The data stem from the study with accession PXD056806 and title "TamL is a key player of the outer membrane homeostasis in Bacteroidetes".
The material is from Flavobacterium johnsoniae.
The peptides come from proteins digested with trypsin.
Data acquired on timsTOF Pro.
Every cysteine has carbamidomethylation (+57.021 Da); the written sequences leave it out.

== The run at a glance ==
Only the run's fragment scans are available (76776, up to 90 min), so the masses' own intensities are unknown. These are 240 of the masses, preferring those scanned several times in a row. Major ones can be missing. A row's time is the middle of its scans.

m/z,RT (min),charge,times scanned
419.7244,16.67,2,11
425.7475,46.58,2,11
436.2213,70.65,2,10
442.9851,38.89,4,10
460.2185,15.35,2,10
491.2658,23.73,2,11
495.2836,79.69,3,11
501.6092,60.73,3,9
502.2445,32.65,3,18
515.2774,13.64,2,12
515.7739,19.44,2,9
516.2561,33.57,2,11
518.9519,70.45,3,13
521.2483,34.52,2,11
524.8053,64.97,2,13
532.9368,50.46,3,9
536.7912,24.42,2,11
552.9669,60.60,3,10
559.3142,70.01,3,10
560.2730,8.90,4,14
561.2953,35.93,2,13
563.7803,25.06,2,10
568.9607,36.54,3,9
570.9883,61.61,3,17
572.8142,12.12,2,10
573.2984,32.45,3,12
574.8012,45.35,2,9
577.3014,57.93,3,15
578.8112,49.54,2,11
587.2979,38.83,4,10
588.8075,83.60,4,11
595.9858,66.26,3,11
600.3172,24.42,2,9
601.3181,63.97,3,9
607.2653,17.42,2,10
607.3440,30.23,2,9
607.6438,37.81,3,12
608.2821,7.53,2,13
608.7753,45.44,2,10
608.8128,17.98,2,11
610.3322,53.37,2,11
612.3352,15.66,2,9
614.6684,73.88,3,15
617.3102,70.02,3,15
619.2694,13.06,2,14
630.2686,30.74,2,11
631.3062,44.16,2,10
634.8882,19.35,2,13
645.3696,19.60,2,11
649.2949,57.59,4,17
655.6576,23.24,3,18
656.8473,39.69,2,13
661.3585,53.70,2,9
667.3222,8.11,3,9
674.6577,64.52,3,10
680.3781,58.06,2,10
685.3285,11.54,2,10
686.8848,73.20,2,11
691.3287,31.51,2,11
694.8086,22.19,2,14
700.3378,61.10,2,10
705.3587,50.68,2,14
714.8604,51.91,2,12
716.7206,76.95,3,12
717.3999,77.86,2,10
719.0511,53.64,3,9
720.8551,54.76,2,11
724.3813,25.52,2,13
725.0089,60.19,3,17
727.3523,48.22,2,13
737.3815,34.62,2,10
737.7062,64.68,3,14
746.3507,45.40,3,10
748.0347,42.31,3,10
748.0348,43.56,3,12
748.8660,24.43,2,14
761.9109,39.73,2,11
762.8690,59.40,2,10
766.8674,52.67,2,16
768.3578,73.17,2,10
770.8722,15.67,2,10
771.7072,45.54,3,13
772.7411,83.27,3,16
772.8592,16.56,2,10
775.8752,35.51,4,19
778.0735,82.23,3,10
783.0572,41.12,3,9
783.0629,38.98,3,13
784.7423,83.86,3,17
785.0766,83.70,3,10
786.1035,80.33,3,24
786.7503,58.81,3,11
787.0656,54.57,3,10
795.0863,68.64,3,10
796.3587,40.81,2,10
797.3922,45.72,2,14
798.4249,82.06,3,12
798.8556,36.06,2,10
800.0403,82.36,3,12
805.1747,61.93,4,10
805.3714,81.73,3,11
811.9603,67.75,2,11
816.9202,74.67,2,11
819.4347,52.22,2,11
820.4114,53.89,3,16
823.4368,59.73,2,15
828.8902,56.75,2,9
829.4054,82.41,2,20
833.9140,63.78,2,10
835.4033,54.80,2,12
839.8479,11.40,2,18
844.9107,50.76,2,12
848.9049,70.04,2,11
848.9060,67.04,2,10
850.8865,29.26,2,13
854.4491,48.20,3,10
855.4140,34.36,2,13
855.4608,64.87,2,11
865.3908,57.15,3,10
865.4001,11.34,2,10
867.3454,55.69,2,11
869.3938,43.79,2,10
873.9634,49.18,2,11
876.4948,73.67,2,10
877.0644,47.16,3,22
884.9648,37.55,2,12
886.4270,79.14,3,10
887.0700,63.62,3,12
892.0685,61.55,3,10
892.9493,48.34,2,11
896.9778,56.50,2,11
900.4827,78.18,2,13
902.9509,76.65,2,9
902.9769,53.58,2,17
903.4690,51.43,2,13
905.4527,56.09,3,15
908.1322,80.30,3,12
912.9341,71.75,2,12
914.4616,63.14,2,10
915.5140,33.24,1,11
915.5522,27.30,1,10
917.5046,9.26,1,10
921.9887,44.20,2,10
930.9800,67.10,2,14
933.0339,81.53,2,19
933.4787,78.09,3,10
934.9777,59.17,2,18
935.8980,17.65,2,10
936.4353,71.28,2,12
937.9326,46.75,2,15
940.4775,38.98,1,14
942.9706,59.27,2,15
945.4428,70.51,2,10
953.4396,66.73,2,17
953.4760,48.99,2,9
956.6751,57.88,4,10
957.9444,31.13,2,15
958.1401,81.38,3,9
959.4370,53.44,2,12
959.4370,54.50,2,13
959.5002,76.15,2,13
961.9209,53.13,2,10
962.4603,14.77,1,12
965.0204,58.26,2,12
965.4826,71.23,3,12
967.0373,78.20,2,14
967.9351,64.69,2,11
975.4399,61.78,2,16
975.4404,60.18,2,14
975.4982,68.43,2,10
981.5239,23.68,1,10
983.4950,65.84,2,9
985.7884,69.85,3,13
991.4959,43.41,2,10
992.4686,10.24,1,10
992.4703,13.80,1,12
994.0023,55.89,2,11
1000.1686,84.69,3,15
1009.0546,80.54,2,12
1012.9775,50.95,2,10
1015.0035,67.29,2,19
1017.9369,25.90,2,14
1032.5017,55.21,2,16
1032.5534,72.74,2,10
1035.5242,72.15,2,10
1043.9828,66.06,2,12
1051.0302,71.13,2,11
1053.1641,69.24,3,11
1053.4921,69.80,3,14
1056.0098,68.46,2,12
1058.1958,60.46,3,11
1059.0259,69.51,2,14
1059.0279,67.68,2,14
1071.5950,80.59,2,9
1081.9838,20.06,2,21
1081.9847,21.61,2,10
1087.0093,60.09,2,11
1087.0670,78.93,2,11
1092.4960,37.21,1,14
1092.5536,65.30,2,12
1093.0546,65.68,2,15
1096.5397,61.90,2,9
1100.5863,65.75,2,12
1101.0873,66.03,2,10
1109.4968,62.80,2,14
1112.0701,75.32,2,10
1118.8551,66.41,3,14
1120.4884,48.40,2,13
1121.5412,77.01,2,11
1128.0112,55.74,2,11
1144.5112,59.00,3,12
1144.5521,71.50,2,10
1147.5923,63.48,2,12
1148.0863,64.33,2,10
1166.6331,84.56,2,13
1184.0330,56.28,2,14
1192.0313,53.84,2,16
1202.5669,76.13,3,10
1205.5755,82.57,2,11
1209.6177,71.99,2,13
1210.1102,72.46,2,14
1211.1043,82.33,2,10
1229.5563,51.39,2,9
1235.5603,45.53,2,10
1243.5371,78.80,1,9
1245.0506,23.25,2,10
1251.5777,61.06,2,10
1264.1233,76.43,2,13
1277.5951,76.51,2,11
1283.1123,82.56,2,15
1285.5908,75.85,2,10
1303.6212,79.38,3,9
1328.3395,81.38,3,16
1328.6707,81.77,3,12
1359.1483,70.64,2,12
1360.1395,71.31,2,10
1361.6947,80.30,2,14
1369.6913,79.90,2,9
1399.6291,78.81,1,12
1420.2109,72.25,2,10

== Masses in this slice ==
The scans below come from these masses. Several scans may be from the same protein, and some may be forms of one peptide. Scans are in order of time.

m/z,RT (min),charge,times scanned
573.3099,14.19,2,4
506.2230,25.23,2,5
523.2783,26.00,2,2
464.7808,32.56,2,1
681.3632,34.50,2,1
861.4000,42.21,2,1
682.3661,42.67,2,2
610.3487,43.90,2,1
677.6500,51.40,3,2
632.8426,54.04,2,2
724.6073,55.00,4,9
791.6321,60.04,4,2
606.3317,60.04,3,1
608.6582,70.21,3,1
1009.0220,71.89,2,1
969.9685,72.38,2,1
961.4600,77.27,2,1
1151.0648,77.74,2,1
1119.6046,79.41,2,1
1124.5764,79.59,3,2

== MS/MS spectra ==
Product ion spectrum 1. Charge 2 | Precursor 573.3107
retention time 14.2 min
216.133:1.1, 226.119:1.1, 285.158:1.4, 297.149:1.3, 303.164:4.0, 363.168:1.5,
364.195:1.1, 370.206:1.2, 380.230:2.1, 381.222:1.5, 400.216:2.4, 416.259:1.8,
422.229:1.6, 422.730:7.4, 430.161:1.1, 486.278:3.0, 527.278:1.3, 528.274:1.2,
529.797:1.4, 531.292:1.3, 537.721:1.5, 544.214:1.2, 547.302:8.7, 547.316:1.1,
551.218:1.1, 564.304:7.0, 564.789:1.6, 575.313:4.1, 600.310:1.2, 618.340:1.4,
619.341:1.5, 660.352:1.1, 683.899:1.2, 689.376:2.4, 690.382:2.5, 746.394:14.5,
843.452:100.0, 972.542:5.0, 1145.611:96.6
Candidate: SSKPGAAMQIR
Match confidence: 0.99
Source protein: SusC-like TonB-dependent receptor (Fjoh_3882, A5FD25)
Explained peaks: 416.259 is y3 +QIR, 547.302 is y4 +M, 618.340 is y5 +A, 689.376 is y6 +A, 746.394 is y7 +G, 843.452 is y8 +P, 422.229 is y8++, 486.278 is y9++ +K, 529.797 is y10++ +S, 303.164 is b3 +SSK, 400.216 is b4 +P, 528.274 is b6 +GA, 285.158 is b3-H2O, 564.304 is parent-H2O++, 564.789 is parent-NH3++, 1145.611 is parent, 216.133 is SK internal, 226.119 is PGA internal, 370.206 is SKPG internal

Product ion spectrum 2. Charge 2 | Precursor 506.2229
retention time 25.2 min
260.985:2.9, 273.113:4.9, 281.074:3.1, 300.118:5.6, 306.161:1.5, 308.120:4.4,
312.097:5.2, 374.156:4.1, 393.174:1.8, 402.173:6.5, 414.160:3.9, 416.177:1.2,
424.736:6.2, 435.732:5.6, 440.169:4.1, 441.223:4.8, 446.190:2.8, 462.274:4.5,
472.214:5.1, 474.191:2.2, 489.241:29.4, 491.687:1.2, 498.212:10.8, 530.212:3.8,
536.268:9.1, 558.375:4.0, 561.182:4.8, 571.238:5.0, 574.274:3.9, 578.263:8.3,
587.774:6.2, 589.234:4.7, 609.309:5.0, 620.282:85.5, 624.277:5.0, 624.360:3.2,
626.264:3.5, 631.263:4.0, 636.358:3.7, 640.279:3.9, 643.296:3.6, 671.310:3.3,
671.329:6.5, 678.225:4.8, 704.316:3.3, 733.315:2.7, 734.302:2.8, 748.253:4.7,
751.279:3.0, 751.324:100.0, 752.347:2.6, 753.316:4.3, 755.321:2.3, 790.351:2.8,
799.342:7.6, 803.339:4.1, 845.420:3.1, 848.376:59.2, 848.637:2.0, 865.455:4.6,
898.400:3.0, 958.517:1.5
Candidate: YPMMNAER
Match confidence: 0.99
Source protein: SusC-like TonB-dependent receptor (Fjoh_3882, A5FD25)
Explained peaks: 489.241 is y4, 620.282 is y5 +M, 751.324 is y6 +M, 848.376 is y7 +P, 472.214 is y4-NH3, 733.315 is y6-H2O, 734.302 is y6-NH3, 416.177 is y7-NH3++, 374.156 is b3-H2O

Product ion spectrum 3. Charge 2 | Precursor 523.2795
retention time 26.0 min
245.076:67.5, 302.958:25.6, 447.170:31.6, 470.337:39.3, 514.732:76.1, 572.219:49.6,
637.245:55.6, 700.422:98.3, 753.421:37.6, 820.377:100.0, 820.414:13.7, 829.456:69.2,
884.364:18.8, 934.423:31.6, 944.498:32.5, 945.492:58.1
Candidate: TDETEPIIK
Match confidence: 0.90
Source protein: DUF4375 domain-containing protein (SAMN05444388_11832, A0A1M5VKM5)
Explained peaks: 470.337 is y4, 700.422 is y6 +TE, 829.456 is y7 +E, 944.498 is y8 +D, 447.170 is b4

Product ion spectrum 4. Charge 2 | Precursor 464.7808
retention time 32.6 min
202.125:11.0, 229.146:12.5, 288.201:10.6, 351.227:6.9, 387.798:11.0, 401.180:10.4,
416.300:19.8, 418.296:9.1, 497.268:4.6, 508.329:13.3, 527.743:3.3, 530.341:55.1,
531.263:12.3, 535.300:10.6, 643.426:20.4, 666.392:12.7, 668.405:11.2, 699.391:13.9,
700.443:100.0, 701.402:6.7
Candidate: DLGINKLR
Match confidence: 0.99
Source protein: SusC-like TonB-dependent receptor (Fjoh_3882, A5FD25)
Explained peaks: 288.201 is y2 +LR, 416.300 is y3 +K, 530.341 is y4 +N, 643.426 is y5 +I, 700.443 is y6 +G

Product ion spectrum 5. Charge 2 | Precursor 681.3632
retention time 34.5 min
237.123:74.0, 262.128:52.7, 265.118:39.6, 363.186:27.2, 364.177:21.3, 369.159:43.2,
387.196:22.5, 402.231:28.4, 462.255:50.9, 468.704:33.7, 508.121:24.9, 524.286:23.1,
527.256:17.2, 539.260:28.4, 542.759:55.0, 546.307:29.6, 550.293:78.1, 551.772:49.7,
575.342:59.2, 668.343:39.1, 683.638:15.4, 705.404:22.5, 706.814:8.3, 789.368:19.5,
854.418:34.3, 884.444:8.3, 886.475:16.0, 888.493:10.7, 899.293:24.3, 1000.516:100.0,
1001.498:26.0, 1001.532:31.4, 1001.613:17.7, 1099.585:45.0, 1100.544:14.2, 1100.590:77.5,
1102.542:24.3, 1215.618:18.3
Candidate: no reliable match

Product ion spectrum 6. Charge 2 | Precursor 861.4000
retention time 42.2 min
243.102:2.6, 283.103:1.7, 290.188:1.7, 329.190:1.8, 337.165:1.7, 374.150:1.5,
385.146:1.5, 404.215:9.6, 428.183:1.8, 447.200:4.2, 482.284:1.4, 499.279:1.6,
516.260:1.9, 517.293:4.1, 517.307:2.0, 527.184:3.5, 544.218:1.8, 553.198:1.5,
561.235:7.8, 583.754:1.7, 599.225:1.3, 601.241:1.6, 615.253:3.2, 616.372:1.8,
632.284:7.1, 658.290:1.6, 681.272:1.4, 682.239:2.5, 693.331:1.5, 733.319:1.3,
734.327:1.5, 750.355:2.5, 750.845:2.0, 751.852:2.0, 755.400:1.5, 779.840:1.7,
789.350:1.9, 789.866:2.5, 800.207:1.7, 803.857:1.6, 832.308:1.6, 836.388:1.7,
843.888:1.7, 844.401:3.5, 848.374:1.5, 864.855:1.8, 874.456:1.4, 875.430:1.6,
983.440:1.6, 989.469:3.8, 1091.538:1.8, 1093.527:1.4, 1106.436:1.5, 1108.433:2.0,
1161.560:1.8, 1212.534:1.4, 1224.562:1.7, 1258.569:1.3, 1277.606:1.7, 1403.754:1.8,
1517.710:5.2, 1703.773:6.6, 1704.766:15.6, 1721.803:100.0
Candidate: FGNQNATDEEVIDAAK
Match confidence: 0.99
Source protein: ABC transporter related (Fjoh_2200, A5FHT7)
Explained peaks: 404.215 is y4, 517.293 is y5 +I, 616.372 is y6 +V, 874.456 is y8 +EE, 989.469 is y9 +D, 1161.560 is y11 +AT, 1517.710 is y14 +NQN, 447.200 is b4, 561.235 is b5 +N, 632.284 is b6 +A, 733.319 is b7 +T, 1106.436 is b10 +DEE, 499.279 is y5-H2O, 1258.569 is y12-NH3, 693.331 is y13-H2O++, 750.355 is y14-H2O++, 750.845 is y14-NH3++, 544.218 is b5-NH3, 615.253 is b6-NH3, 1721.803 is parent

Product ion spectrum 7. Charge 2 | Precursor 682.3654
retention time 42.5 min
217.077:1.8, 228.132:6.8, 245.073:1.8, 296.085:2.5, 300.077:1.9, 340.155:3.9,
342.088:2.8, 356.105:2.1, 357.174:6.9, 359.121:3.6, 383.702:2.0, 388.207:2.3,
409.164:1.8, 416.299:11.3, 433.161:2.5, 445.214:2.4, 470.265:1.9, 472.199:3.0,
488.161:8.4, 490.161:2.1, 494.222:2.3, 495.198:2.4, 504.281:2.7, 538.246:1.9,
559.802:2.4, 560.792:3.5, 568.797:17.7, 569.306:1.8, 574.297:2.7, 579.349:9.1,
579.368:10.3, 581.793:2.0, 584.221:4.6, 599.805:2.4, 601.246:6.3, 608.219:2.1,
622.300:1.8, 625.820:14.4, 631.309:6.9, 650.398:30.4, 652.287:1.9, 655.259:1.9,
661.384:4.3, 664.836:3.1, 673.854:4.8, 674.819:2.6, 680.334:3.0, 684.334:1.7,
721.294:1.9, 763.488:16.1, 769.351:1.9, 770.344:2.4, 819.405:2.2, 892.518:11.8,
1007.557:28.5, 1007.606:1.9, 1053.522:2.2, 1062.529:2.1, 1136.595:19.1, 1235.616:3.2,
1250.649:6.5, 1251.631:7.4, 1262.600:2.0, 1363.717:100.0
Candidate: INEDEIAYLKR
Match confidence: 0.99
Source protein: DNA mismatch repair protein MutS domain protein (Fjoh_2709, A5FGE2)
Explained peaks: 416.299 is y3 +LKR, 579.368 is y4 +Y, 650.398 is y5 +A, 763.488 is y6 +I, 892.518 is y7 +E, 1007.557 is y8 +D, 504.281 is y8++, 1136.595 is y9 +E, 568.797 is y9++, 1250.649 is y10 +N, 625.820 is y10++, 228.132 is b2 +IN, 357.174 is b3 +E, 472.199 is b4 +D, 601.246 is b5 +E, 559.802 is y9-H2O++, 340.155 is b3-NH3, 584.221 is b5-NH3, 673.854 is parent-NH3++, 1363.717 is parent, 359.121 is NED internal, 488.161 is NEDE internal

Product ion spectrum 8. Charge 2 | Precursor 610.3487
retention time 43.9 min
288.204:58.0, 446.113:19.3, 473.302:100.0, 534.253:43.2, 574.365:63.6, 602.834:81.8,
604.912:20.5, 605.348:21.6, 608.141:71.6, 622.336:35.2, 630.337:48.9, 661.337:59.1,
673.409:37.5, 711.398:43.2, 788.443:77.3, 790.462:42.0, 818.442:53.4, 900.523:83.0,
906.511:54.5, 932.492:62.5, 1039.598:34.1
Candidate: YRLNTGLNLR
Match confidence: 0.90
Source protein: SusC-like TonB-dependent receptor (Fjoh_3882, A5FD25)
Explained peaks: 288.204 is y2 +LR, 673.409 is y6, 900.523 is y8 +LN, 818.442 is b7, 932.492 is b8 +N, 1039.598 is y9-NH3, 630.337 is b5-H2O

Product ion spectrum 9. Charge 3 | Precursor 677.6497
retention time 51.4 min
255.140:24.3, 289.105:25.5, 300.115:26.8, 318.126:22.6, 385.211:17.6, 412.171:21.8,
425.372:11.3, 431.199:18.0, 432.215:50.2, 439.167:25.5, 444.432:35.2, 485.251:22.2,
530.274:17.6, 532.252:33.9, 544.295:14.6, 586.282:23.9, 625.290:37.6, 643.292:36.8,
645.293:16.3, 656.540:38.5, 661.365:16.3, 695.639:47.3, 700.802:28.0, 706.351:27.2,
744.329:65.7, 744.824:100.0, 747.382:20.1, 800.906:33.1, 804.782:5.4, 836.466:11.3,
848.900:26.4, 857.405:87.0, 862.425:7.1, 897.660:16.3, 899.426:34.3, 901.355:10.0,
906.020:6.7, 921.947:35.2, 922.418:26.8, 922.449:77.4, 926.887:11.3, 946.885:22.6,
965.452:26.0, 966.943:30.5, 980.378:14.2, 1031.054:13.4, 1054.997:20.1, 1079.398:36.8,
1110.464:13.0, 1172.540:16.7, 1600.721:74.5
Candidate: TSEIISDNYFDSRPDGSK
Match confidence: 0.99
Source protein: Pyridoxine/pyridoxamine 5'-phosphate oxidase (pdxH, A5FB76)
Explained peaks: 431.199 is y8++, 586.282 is y10++ +YF, 643.292 is y11++ +N, 700.802 is y12++ +D, 744.329 is y13++ +S, 1600.721 is y14 +I, 857.405 is y15++ +I, 921.947 is y16++ +E, 965.452 is y17++ +S, 318.126 is b3 +TSE, 544.295 is b5 +II, 848.900 is y15-NH3++, 300.115 is b3-H2O, 744.824 is y13++ 13C

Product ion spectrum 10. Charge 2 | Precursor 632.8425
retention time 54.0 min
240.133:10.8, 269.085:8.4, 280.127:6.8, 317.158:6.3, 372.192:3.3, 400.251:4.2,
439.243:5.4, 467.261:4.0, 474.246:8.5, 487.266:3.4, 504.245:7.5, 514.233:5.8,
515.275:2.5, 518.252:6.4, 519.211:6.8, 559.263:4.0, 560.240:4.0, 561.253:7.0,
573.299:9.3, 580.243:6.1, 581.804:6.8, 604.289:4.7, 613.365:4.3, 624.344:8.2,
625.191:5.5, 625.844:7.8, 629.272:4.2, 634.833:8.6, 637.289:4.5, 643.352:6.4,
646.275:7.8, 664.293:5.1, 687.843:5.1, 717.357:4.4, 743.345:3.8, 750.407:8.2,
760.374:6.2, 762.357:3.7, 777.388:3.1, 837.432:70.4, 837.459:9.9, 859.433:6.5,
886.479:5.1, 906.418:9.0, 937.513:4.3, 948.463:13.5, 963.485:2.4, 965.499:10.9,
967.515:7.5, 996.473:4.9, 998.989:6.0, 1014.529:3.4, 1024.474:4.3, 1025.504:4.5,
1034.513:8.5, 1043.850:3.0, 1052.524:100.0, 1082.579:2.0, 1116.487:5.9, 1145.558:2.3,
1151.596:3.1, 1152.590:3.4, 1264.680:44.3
Candidate: LVSQSFDVIEK
Match confidence: 0.99
Source protein: ABC transporter related (Fjoh_2200, A5FHT7)
Explained peaks: 750.407 is y6, 837.432 is y7 +S, 965.499 is y8 +Q, 1052.524 is y9 +S, 1151.596 is y10 +V, 515.275 is b5, 777.388 is b7 +FD, 948.463 is y8-NH3, 474.246 is y8-H2O++, 1034.513 is y9-H2O, 518.252 is y9-NH3++, 859.433 is b8-NH3, 1264.680 is parent, 1152.590 is y10 13C

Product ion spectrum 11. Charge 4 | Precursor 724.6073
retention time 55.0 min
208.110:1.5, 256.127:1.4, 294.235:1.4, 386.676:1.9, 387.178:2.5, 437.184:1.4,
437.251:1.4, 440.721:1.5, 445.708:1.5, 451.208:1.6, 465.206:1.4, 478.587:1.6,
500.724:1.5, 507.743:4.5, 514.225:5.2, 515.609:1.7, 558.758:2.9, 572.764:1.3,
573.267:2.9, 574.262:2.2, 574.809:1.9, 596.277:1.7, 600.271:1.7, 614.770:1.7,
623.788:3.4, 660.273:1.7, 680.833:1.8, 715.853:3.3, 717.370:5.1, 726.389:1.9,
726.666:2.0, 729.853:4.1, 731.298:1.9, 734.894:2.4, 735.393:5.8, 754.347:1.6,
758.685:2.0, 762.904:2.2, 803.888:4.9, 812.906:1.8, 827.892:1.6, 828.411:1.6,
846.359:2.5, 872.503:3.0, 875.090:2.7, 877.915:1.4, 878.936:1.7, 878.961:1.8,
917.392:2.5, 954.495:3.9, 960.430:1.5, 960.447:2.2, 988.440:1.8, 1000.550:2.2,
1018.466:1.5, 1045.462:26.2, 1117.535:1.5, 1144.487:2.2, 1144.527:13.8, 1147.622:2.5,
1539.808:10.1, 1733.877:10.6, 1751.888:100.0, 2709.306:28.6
Candidate: unassigned

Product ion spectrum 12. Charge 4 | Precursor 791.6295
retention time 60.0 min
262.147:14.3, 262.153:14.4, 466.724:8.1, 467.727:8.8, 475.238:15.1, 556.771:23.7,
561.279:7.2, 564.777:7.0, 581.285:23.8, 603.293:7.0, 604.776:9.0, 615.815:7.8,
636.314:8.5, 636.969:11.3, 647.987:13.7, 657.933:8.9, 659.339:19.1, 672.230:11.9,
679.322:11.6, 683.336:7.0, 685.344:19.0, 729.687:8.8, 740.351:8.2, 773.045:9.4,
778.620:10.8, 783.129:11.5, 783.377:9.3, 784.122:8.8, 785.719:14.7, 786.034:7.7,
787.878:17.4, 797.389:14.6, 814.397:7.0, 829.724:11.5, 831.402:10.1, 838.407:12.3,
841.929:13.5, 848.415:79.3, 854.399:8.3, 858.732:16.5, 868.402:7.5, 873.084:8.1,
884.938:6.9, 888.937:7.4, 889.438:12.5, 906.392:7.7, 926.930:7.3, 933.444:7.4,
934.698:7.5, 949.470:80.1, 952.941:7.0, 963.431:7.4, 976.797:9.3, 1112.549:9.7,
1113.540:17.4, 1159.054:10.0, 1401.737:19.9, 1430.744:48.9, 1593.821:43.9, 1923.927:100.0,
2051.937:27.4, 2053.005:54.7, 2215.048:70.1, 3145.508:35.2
Candidate: TFADKHTVNFVGLYSNEQYTGNSSQISR
Match confidence: 0.90
Source protein: SusC-like TonB-dependent receptor (Fjoh_3882, A5FD25)
Explained peaks: 262.153 is y2 +SR, 848.415 is y8, 949.470 is y9 +T, 475.238 is y9++, 1112.549 is y10 +Y, 556.771 is y10++, 581.285 is b10++, 659.339 is b12++ +VG, 1430.744 is b13 +L, 1593.821 is b14 +Y, 1923.927 is b17 +SNE, 2215.048 is b19 +QY, 829.724 is b22+++ +TGN, 858.732 is b23+++ +S, 831.402 is y8-NH3, 466.724 is y9-NH3++, 783.377 is b7-H2O, 888.937 is b16-H2O++, 889.438 is b16-NH3++

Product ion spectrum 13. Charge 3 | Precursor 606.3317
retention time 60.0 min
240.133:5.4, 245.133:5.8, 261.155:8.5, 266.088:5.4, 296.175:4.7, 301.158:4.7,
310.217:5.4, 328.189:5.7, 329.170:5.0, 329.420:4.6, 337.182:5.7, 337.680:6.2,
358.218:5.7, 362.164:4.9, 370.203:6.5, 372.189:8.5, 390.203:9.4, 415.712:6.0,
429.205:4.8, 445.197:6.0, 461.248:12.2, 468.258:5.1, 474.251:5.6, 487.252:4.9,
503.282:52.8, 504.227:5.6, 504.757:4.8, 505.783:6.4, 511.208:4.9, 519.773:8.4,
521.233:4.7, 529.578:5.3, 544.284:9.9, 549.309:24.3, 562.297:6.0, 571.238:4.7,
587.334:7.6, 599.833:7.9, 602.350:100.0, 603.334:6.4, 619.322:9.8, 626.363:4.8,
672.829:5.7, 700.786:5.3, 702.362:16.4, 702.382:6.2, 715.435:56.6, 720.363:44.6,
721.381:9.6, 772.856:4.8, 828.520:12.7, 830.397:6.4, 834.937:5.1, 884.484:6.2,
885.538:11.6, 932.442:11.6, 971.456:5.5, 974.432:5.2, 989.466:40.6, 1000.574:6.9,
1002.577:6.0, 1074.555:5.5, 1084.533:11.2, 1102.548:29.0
Candidate: ETLM(ox)NIVREIVNELK
Match confidence: 0.90
Source protein: AraC-type DNA-binding protein (SAMN05444388_104396, A0A1M5N2A7)
Explained peaks: 503.282 is y4, 602.350 is y5 +V, 715.435 is y6 +I, 358.218 is y6++, 1000.574 is y8 +RE, 487.252 is b8++, 1102.548 is b9 +E, 1084.533 is b9-H2O, 1074.555 is a9

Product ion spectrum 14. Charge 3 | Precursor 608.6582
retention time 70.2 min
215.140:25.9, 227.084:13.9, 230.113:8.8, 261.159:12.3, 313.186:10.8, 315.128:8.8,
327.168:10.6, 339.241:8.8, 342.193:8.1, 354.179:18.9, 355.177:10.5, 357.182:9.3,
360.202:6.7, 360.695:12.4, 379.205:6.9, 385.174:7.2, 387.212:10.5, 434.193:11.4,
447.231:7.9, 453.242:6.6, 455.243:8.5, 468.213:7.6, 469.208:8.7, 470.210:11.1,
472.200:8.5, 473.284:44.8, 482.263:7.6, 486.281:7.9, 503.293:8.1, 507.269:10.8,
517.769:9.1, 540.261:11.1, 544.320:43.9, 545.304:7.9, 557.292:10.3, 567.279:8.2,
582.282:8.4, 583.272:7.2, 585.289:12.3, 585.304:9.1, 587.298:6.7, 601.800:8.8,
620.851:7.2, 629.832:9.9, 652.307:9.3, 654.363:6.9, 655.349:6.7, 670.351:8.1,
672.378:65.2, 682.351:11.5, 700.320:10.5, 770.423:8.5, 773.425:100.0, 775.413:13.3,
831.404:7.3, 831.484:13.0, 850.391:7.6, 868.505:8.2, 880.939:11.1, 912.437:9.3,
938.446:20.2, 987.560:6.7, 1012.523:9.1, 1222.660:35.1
Candidate: ELNEVPAANITQALQGR
Match confidence: 0.99
Source protein: SusC-like TonB-dependent receptor (Fjoh_3882, A5FD25)
Explained peaks: 360.202 is y3 +QGR, 473.284 is y4 +L, 544.320 is y5 +A, 672.378 is y6 +Q, 773.425 is y7 +T, 387.212 is y7++, 357.182 is b3 +ELN, 585.289 is b5 +EV, 682.351 is b6 +P, 938.446 is b9 +AAN, 655.349 is y6-NH3, 868.505 is y8-H2O, 1222.660 is y12-NH3, 468.213 is b4-H2O, 567.279 is b5-H2O, 215.140 is a2, 557.292 is a5, 230.113 is TQ internal, 313.186 is QAL internal, 354.179 is PAAN internal

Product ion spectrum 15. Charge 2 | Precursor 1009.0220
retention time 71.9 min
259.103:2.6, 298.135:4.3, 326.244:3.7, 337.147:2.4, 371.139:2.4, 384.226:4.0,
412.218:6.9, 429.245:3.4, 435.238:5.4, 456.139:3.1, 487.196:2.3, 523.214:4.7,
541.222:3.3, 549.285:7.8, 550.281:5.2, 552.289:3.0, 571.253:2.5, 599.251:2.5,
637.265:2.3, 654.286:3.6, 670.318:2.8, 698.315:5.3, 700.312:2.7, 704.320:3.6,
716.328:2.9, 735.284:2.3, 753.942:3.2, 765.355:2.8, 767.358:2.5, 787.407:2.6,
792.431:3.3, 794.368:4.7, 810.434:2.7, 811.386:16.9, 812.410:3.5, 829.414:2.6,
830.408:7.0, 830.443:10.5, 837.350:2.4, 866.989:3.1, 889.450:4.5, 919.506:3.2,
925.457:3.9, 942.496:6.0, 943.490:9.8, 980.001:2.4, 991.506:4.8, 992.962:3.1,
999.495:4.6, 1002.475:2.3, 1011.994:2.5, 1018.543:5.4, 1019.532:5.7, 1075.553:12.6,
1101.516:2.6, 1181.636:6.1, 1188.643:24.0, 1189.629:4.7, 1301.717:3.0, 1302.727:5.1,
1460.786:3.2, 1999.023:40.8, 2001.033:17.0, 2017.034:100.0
Candidate: GDNIGTGTILGTSPLANPYR
Match confidence: 0.90
Source protein: SusC-like TonB-dependent receptor (Fjoh_3882, A5FD25)
Explained peaks: 435.238 is y3 +PYR, 549.285 is y4 +N, 830.443 is y7 +PLA, 1018.543 is y9 +TS, 1075.553 is y10 +G, 1188.643 is y11 +L, 1301.717 is y12 +I, 716.328 is b8, 829.414 is b9 +I, 942.496 is b10 +L, 999.495 is b11 +G, 541.222 is b6-NH3, 698.315 is b8-H2O, 811.386 is b9-H2O, 925.457 is b10-NH3, 259.103 is a3

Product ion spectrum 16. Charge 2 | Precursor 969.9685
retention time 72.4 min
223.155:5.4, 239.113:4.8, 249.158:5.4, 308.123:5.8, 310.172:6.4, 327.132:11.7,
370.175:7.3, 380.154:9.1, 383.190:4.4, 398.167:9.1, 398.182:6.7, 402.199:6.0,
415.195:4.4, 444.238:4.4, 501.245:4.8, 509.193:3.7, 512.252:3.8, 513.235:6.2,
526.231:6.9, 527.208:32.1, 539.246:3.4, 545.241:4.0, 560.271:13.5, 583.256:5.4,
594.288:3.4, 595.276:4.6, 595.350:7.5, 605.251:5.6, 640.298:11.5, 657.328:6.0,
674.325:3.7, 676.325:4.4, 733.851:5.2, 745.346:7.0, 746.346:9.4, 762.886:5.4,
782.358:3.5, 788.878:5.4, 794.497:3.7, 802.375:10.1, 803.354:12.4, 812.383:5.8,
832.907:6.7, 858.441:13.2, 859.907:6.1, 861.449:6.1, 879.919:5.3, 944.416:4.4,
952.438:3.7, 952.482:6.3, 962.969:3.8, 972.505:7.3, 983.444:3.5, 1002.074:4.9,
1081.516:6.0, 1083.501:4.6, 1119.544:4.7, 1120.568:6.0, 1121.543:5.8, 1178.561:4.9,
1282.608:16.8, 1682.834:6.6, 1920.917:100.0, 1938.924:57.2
Candidate: QQSAELYFNLANSYYK
Match confidence: 0.99
Source protein: BatE-like protein (Fjoh_0723, A5FM15)
Explained peaks: 310.172 is y2 +YK, 560.271 is y4 +SY, 674.325 is y5 +N, 745.346 is y6 +A, 858.441 is y7 +L, 1119.544 is y9 +FN, 1282.608 is y10 +Y, 762.886 is y12++ +EL, 1682.834 is y14 +SA, 415.195 is b4, 657.328 is b6 +EL, 1081.516 is b9 +YFN, 832.907 is y14-H2O++, 239.113 is b2-H2O, 327.132 is b3-NH3, 398.167 is b4-NH3, 526.231 is b5-H2O, 527.208 is b5-NH3, 640.298 is b6-NH3, 802.375 is b7-H2O, 803.354 is b7-NH3, 1938.924 is parent

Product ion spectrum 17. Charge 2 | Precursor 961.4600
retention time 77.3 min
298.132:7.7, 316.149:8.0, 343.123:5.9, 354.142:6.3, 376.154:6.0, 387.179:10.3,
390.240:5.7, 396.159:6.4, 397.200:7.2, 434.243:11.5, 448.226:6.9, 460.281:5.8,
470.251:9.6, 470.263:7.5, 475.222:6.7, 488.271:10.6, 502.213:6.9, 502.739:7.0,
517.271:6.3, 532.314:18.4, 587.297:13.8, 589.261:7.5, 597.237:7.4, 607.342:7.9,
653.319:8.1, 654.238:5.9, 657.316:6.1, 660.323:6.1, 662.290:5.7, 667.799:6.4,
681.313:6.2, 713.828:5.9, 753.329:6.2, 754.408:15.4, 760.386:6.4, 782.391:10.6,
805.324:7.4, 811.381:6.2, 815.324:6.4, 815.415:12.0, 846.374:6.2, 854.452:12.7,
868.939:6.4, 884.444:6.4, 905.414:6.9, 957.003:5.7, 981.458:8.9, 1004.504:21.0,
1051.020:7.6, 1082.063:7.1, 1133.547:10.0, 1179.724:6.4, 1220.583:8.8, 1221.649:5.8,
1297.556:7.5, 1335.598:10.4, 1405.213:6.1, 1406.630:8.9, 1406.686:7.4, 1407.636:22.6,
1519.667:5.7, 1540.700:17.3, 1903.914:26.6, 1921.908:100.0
Candidate: LSDSLADSESYFFAEIK
Match confidence: 0.99
Source protein: DNA mismatch repair protein MutS domain protein (Fjoh_2709, A5FGE2)
Explained peaks: 460.281 is y4, 607.342 is y5 +F, 754.408 is y6 +F, 1004.504 is y8 +SY, 1133.547 is y9 +E, 1220.583 is y10 +S, 1335.598 is y11 +D, 1406.630 is y12 +A, 316.149 is b3 +LSD, 587.297 is b6 +SLA, 1297.556 is b12-H2O, 1921.908 is parent

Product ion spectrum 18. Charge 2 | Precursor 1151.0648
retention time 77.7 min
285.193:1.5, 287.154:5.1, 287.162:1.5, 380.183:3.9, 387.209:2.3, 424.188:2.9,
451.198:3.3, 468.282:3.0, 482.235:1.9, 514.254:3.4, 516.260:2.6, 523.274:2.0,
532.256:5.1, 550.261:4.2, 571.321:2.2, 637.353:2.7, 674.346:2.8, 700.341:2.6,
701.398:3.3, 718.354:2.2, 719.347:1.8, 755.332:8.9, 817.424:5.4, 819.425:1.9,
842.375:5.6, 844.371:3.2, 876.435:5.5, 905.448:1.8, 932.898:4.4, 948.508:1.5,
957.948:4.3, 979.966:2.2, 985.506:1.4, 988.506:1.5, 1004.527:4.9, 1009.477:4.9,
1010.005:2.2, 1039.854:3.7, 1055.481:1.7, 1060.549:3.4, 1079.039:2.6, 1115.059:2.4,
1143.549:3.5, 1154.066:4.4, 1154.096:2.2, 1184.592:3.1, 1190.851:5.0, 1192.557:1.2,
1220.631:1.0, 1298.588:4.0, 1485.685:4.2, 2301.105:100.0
Candidate: WVTYPAVSVGWNVSNESFMK
Match confidence: 0.90
Source protein: SusC-like TonB-dependent receptor (Fjoh_3882, A5FD25)
Explained peaks: 755.332 is y6, 842.375 is y7 +S, 1055.481 is y9 +NV, 1298.588 is y11 +GW, 876.435 is y16++, 957.948 is y17++ +Y, 387.209 is b3 +WVT, 550.261 is b4 +Y, 718.354 is b6 +PA, 817.424 is b7 +V, 1060.549 is b10 +SVG, 532.256 is b4-H2O, 700.341 is b6-H2O, 985.506 is b9-H2O, 2301.105 is parent

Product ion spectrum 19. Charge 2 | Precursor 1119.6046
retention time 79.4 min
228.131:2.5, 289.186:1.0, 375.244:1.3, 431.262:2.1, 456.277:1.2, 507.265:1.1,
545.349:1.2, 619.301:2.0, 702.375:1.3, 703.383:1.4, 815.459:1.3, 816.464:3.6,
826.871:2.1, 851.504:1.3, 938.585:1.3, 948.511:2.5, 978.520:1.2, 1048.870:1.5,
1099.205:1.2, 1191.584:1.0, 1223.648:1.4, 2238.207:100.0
Candidate: ALTLGYTLDQDFIKDLGINK
Match confidence: 0.90
Source protein: SusC-like TonB-dependent receptor (Fjoh_3882, A5FD25)
Explained peaks: 431.262 is y4, 703.383 is y12++, 456.277 is b5, 948.511 is b9, 1191.584 is b11 +QD, 702.375 is b7-H2O, 815.459 is b8-H2O, 2238.207 is parent

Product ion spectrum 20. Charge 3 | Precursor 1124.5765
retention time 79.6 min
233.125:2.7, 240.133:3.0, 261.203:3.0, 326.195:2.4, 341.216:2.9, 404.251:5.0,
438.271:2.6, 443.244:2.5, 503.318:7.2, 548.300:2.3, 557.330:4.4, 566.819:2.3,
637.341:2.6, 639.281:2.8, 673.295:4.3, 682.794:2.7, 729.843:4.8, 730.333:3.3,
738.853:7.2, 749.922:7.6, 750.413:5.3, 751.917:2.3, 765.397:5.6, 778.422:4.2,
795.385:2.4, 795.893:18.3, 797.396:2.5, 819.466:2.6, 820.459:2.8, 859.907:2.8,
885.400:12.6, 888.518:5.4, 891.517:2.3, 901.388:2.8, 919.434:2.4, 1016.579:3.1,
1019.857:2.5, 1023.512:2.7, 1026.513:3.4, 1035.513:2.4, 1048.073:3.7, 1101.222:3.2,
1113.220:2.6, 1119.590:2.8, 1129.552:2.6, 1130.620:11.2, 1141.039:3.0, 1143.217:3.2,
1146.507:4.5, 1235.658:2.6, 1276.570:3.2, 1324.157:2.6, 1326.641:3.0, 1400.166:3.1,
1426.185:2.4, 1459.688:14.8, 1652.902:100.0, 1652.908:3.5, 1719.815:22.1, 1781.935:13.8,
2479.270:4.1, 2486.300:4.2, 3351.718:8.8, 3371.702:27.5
Candidate: VGIWQEGDPYMSILEPGPTGINQQGTVVGSIK as its M+1 isotope
Match confidence: 0.90
Source protein: SusC-like TonB-dependent receptor (Fjoh_3882, A5FD25)
Explained peaks: 404.251 is y4, 503.318 is y5 +V, 888.518 is y9, 1016.579 is y10 +Q, 1130.620 is y11 +N, 749.922 is y15++, 778.422 is y16++ +G, 1652.902 is y17 +P, 1781.935 is y18 +E, 1048.073 is y21++ +SIL, 2486.300 is y24 +PYM, 885.400 is b8, 1276.570 is b11 +PYM

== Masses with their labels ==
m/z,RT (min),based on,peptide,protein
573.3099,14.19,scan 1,SSKPGAAMQIR,SusC-like TonB-dependent receptor (A5FD25)
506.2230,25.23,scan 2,YPMMNAER,SusC-like TonB-dependent receptor (A5FD25)
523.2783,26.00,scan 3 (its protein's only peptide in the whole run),TDETEPIIK,DUF4375 domain-containing protein (A0A1M5VKM5) (rests on one peptide)
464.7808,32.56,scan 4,DLGINKLR,SusC-like TonB-dependent receptor (A5FD25)
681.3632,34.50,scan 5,unassigned,-
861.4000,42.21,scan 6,FGNQNATDEEVIDAAK,ABC transporter related (A5FHT7)
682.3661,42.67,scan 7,INEDEIAYLKR,DNA mismatch repair protein MutS domain protein (A5FGE2)
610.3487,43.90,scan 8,YRLNTGLNLR,SusC-like TonB-dependent receptor (A5FD25)
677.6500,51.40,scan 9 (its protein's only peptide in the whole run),TSEIISDNYFDSRPDGSK,pdxH (rests on one peptide)
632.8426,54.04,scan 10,LVSQSFDVIEK,ABC transporter related (A5FHT7)
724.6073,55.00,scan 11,unassigned,-
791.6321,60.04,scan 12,TFADKHTVNFVGLYSNEQYTGNSSQISR,SusC-like TonB-dependent receptor (A5FD25)
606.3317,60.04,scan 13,ETLM(ox)NIVREIVNELK,AraC-type DNA-binding protein (A0A1M5N2A7)
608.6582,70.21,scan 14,ELNEVPAANITQALQGR,SusC-like TonB-dependent receptor (A5FD25)
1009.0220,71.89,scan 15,GDNIGTGTILGTSPLANPYR,SusC-like TonB-dependent receptor (A5FD25)
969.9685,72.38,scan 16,QQSAELYFNLANSYYK,BatE-like protein (A5FM15)
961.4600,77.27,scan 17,LSDSLADSESYFFAEIK,DNA mismatch repair protein MutS domain protein (A5FGE2)
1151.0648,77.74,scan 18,WVTYPAVSVGWNVSNESFMK,SusC-like TonB-dependent receptor (A5FD25)
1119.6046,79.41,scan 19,ALTLGYTLDQDFIKDLGINK,SusC-like TonB-dependent receptor (A5FD25)
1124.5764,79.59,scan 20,VGIWQEGDPYMSILEPGPTGINQQGTVVGSIK as its M+1 isotope,SusC-like TonB-dependent receptor (A5FD25)

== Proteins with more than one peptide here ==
- Scans 1, 2, 4, 8, 12, 14, 15, 18, 19 and 20: 10 peptides of SusC-like TonB-dependent receptor (Fjoh_3882, A5FD25). These scans cover residues 136-152, 162-172, 260-267, 368-387, 445-454, 498-525, 594-613, 792-823 and 946-967 of its 1030 residues.
- Scans 6 and 10: 2 peptides of ABC transporter related (Fjoh_2200, A5FHT7). These scans cover residues 38-48 and 446-461 of its 592 residues.
- Scans 7 and 17: 2 peptides of DNA mismatch repair protein MutS domain protein (Fjoh_2709, A5FGE2). These scans cover residues 85-95 and 466-482 of its 590 residues.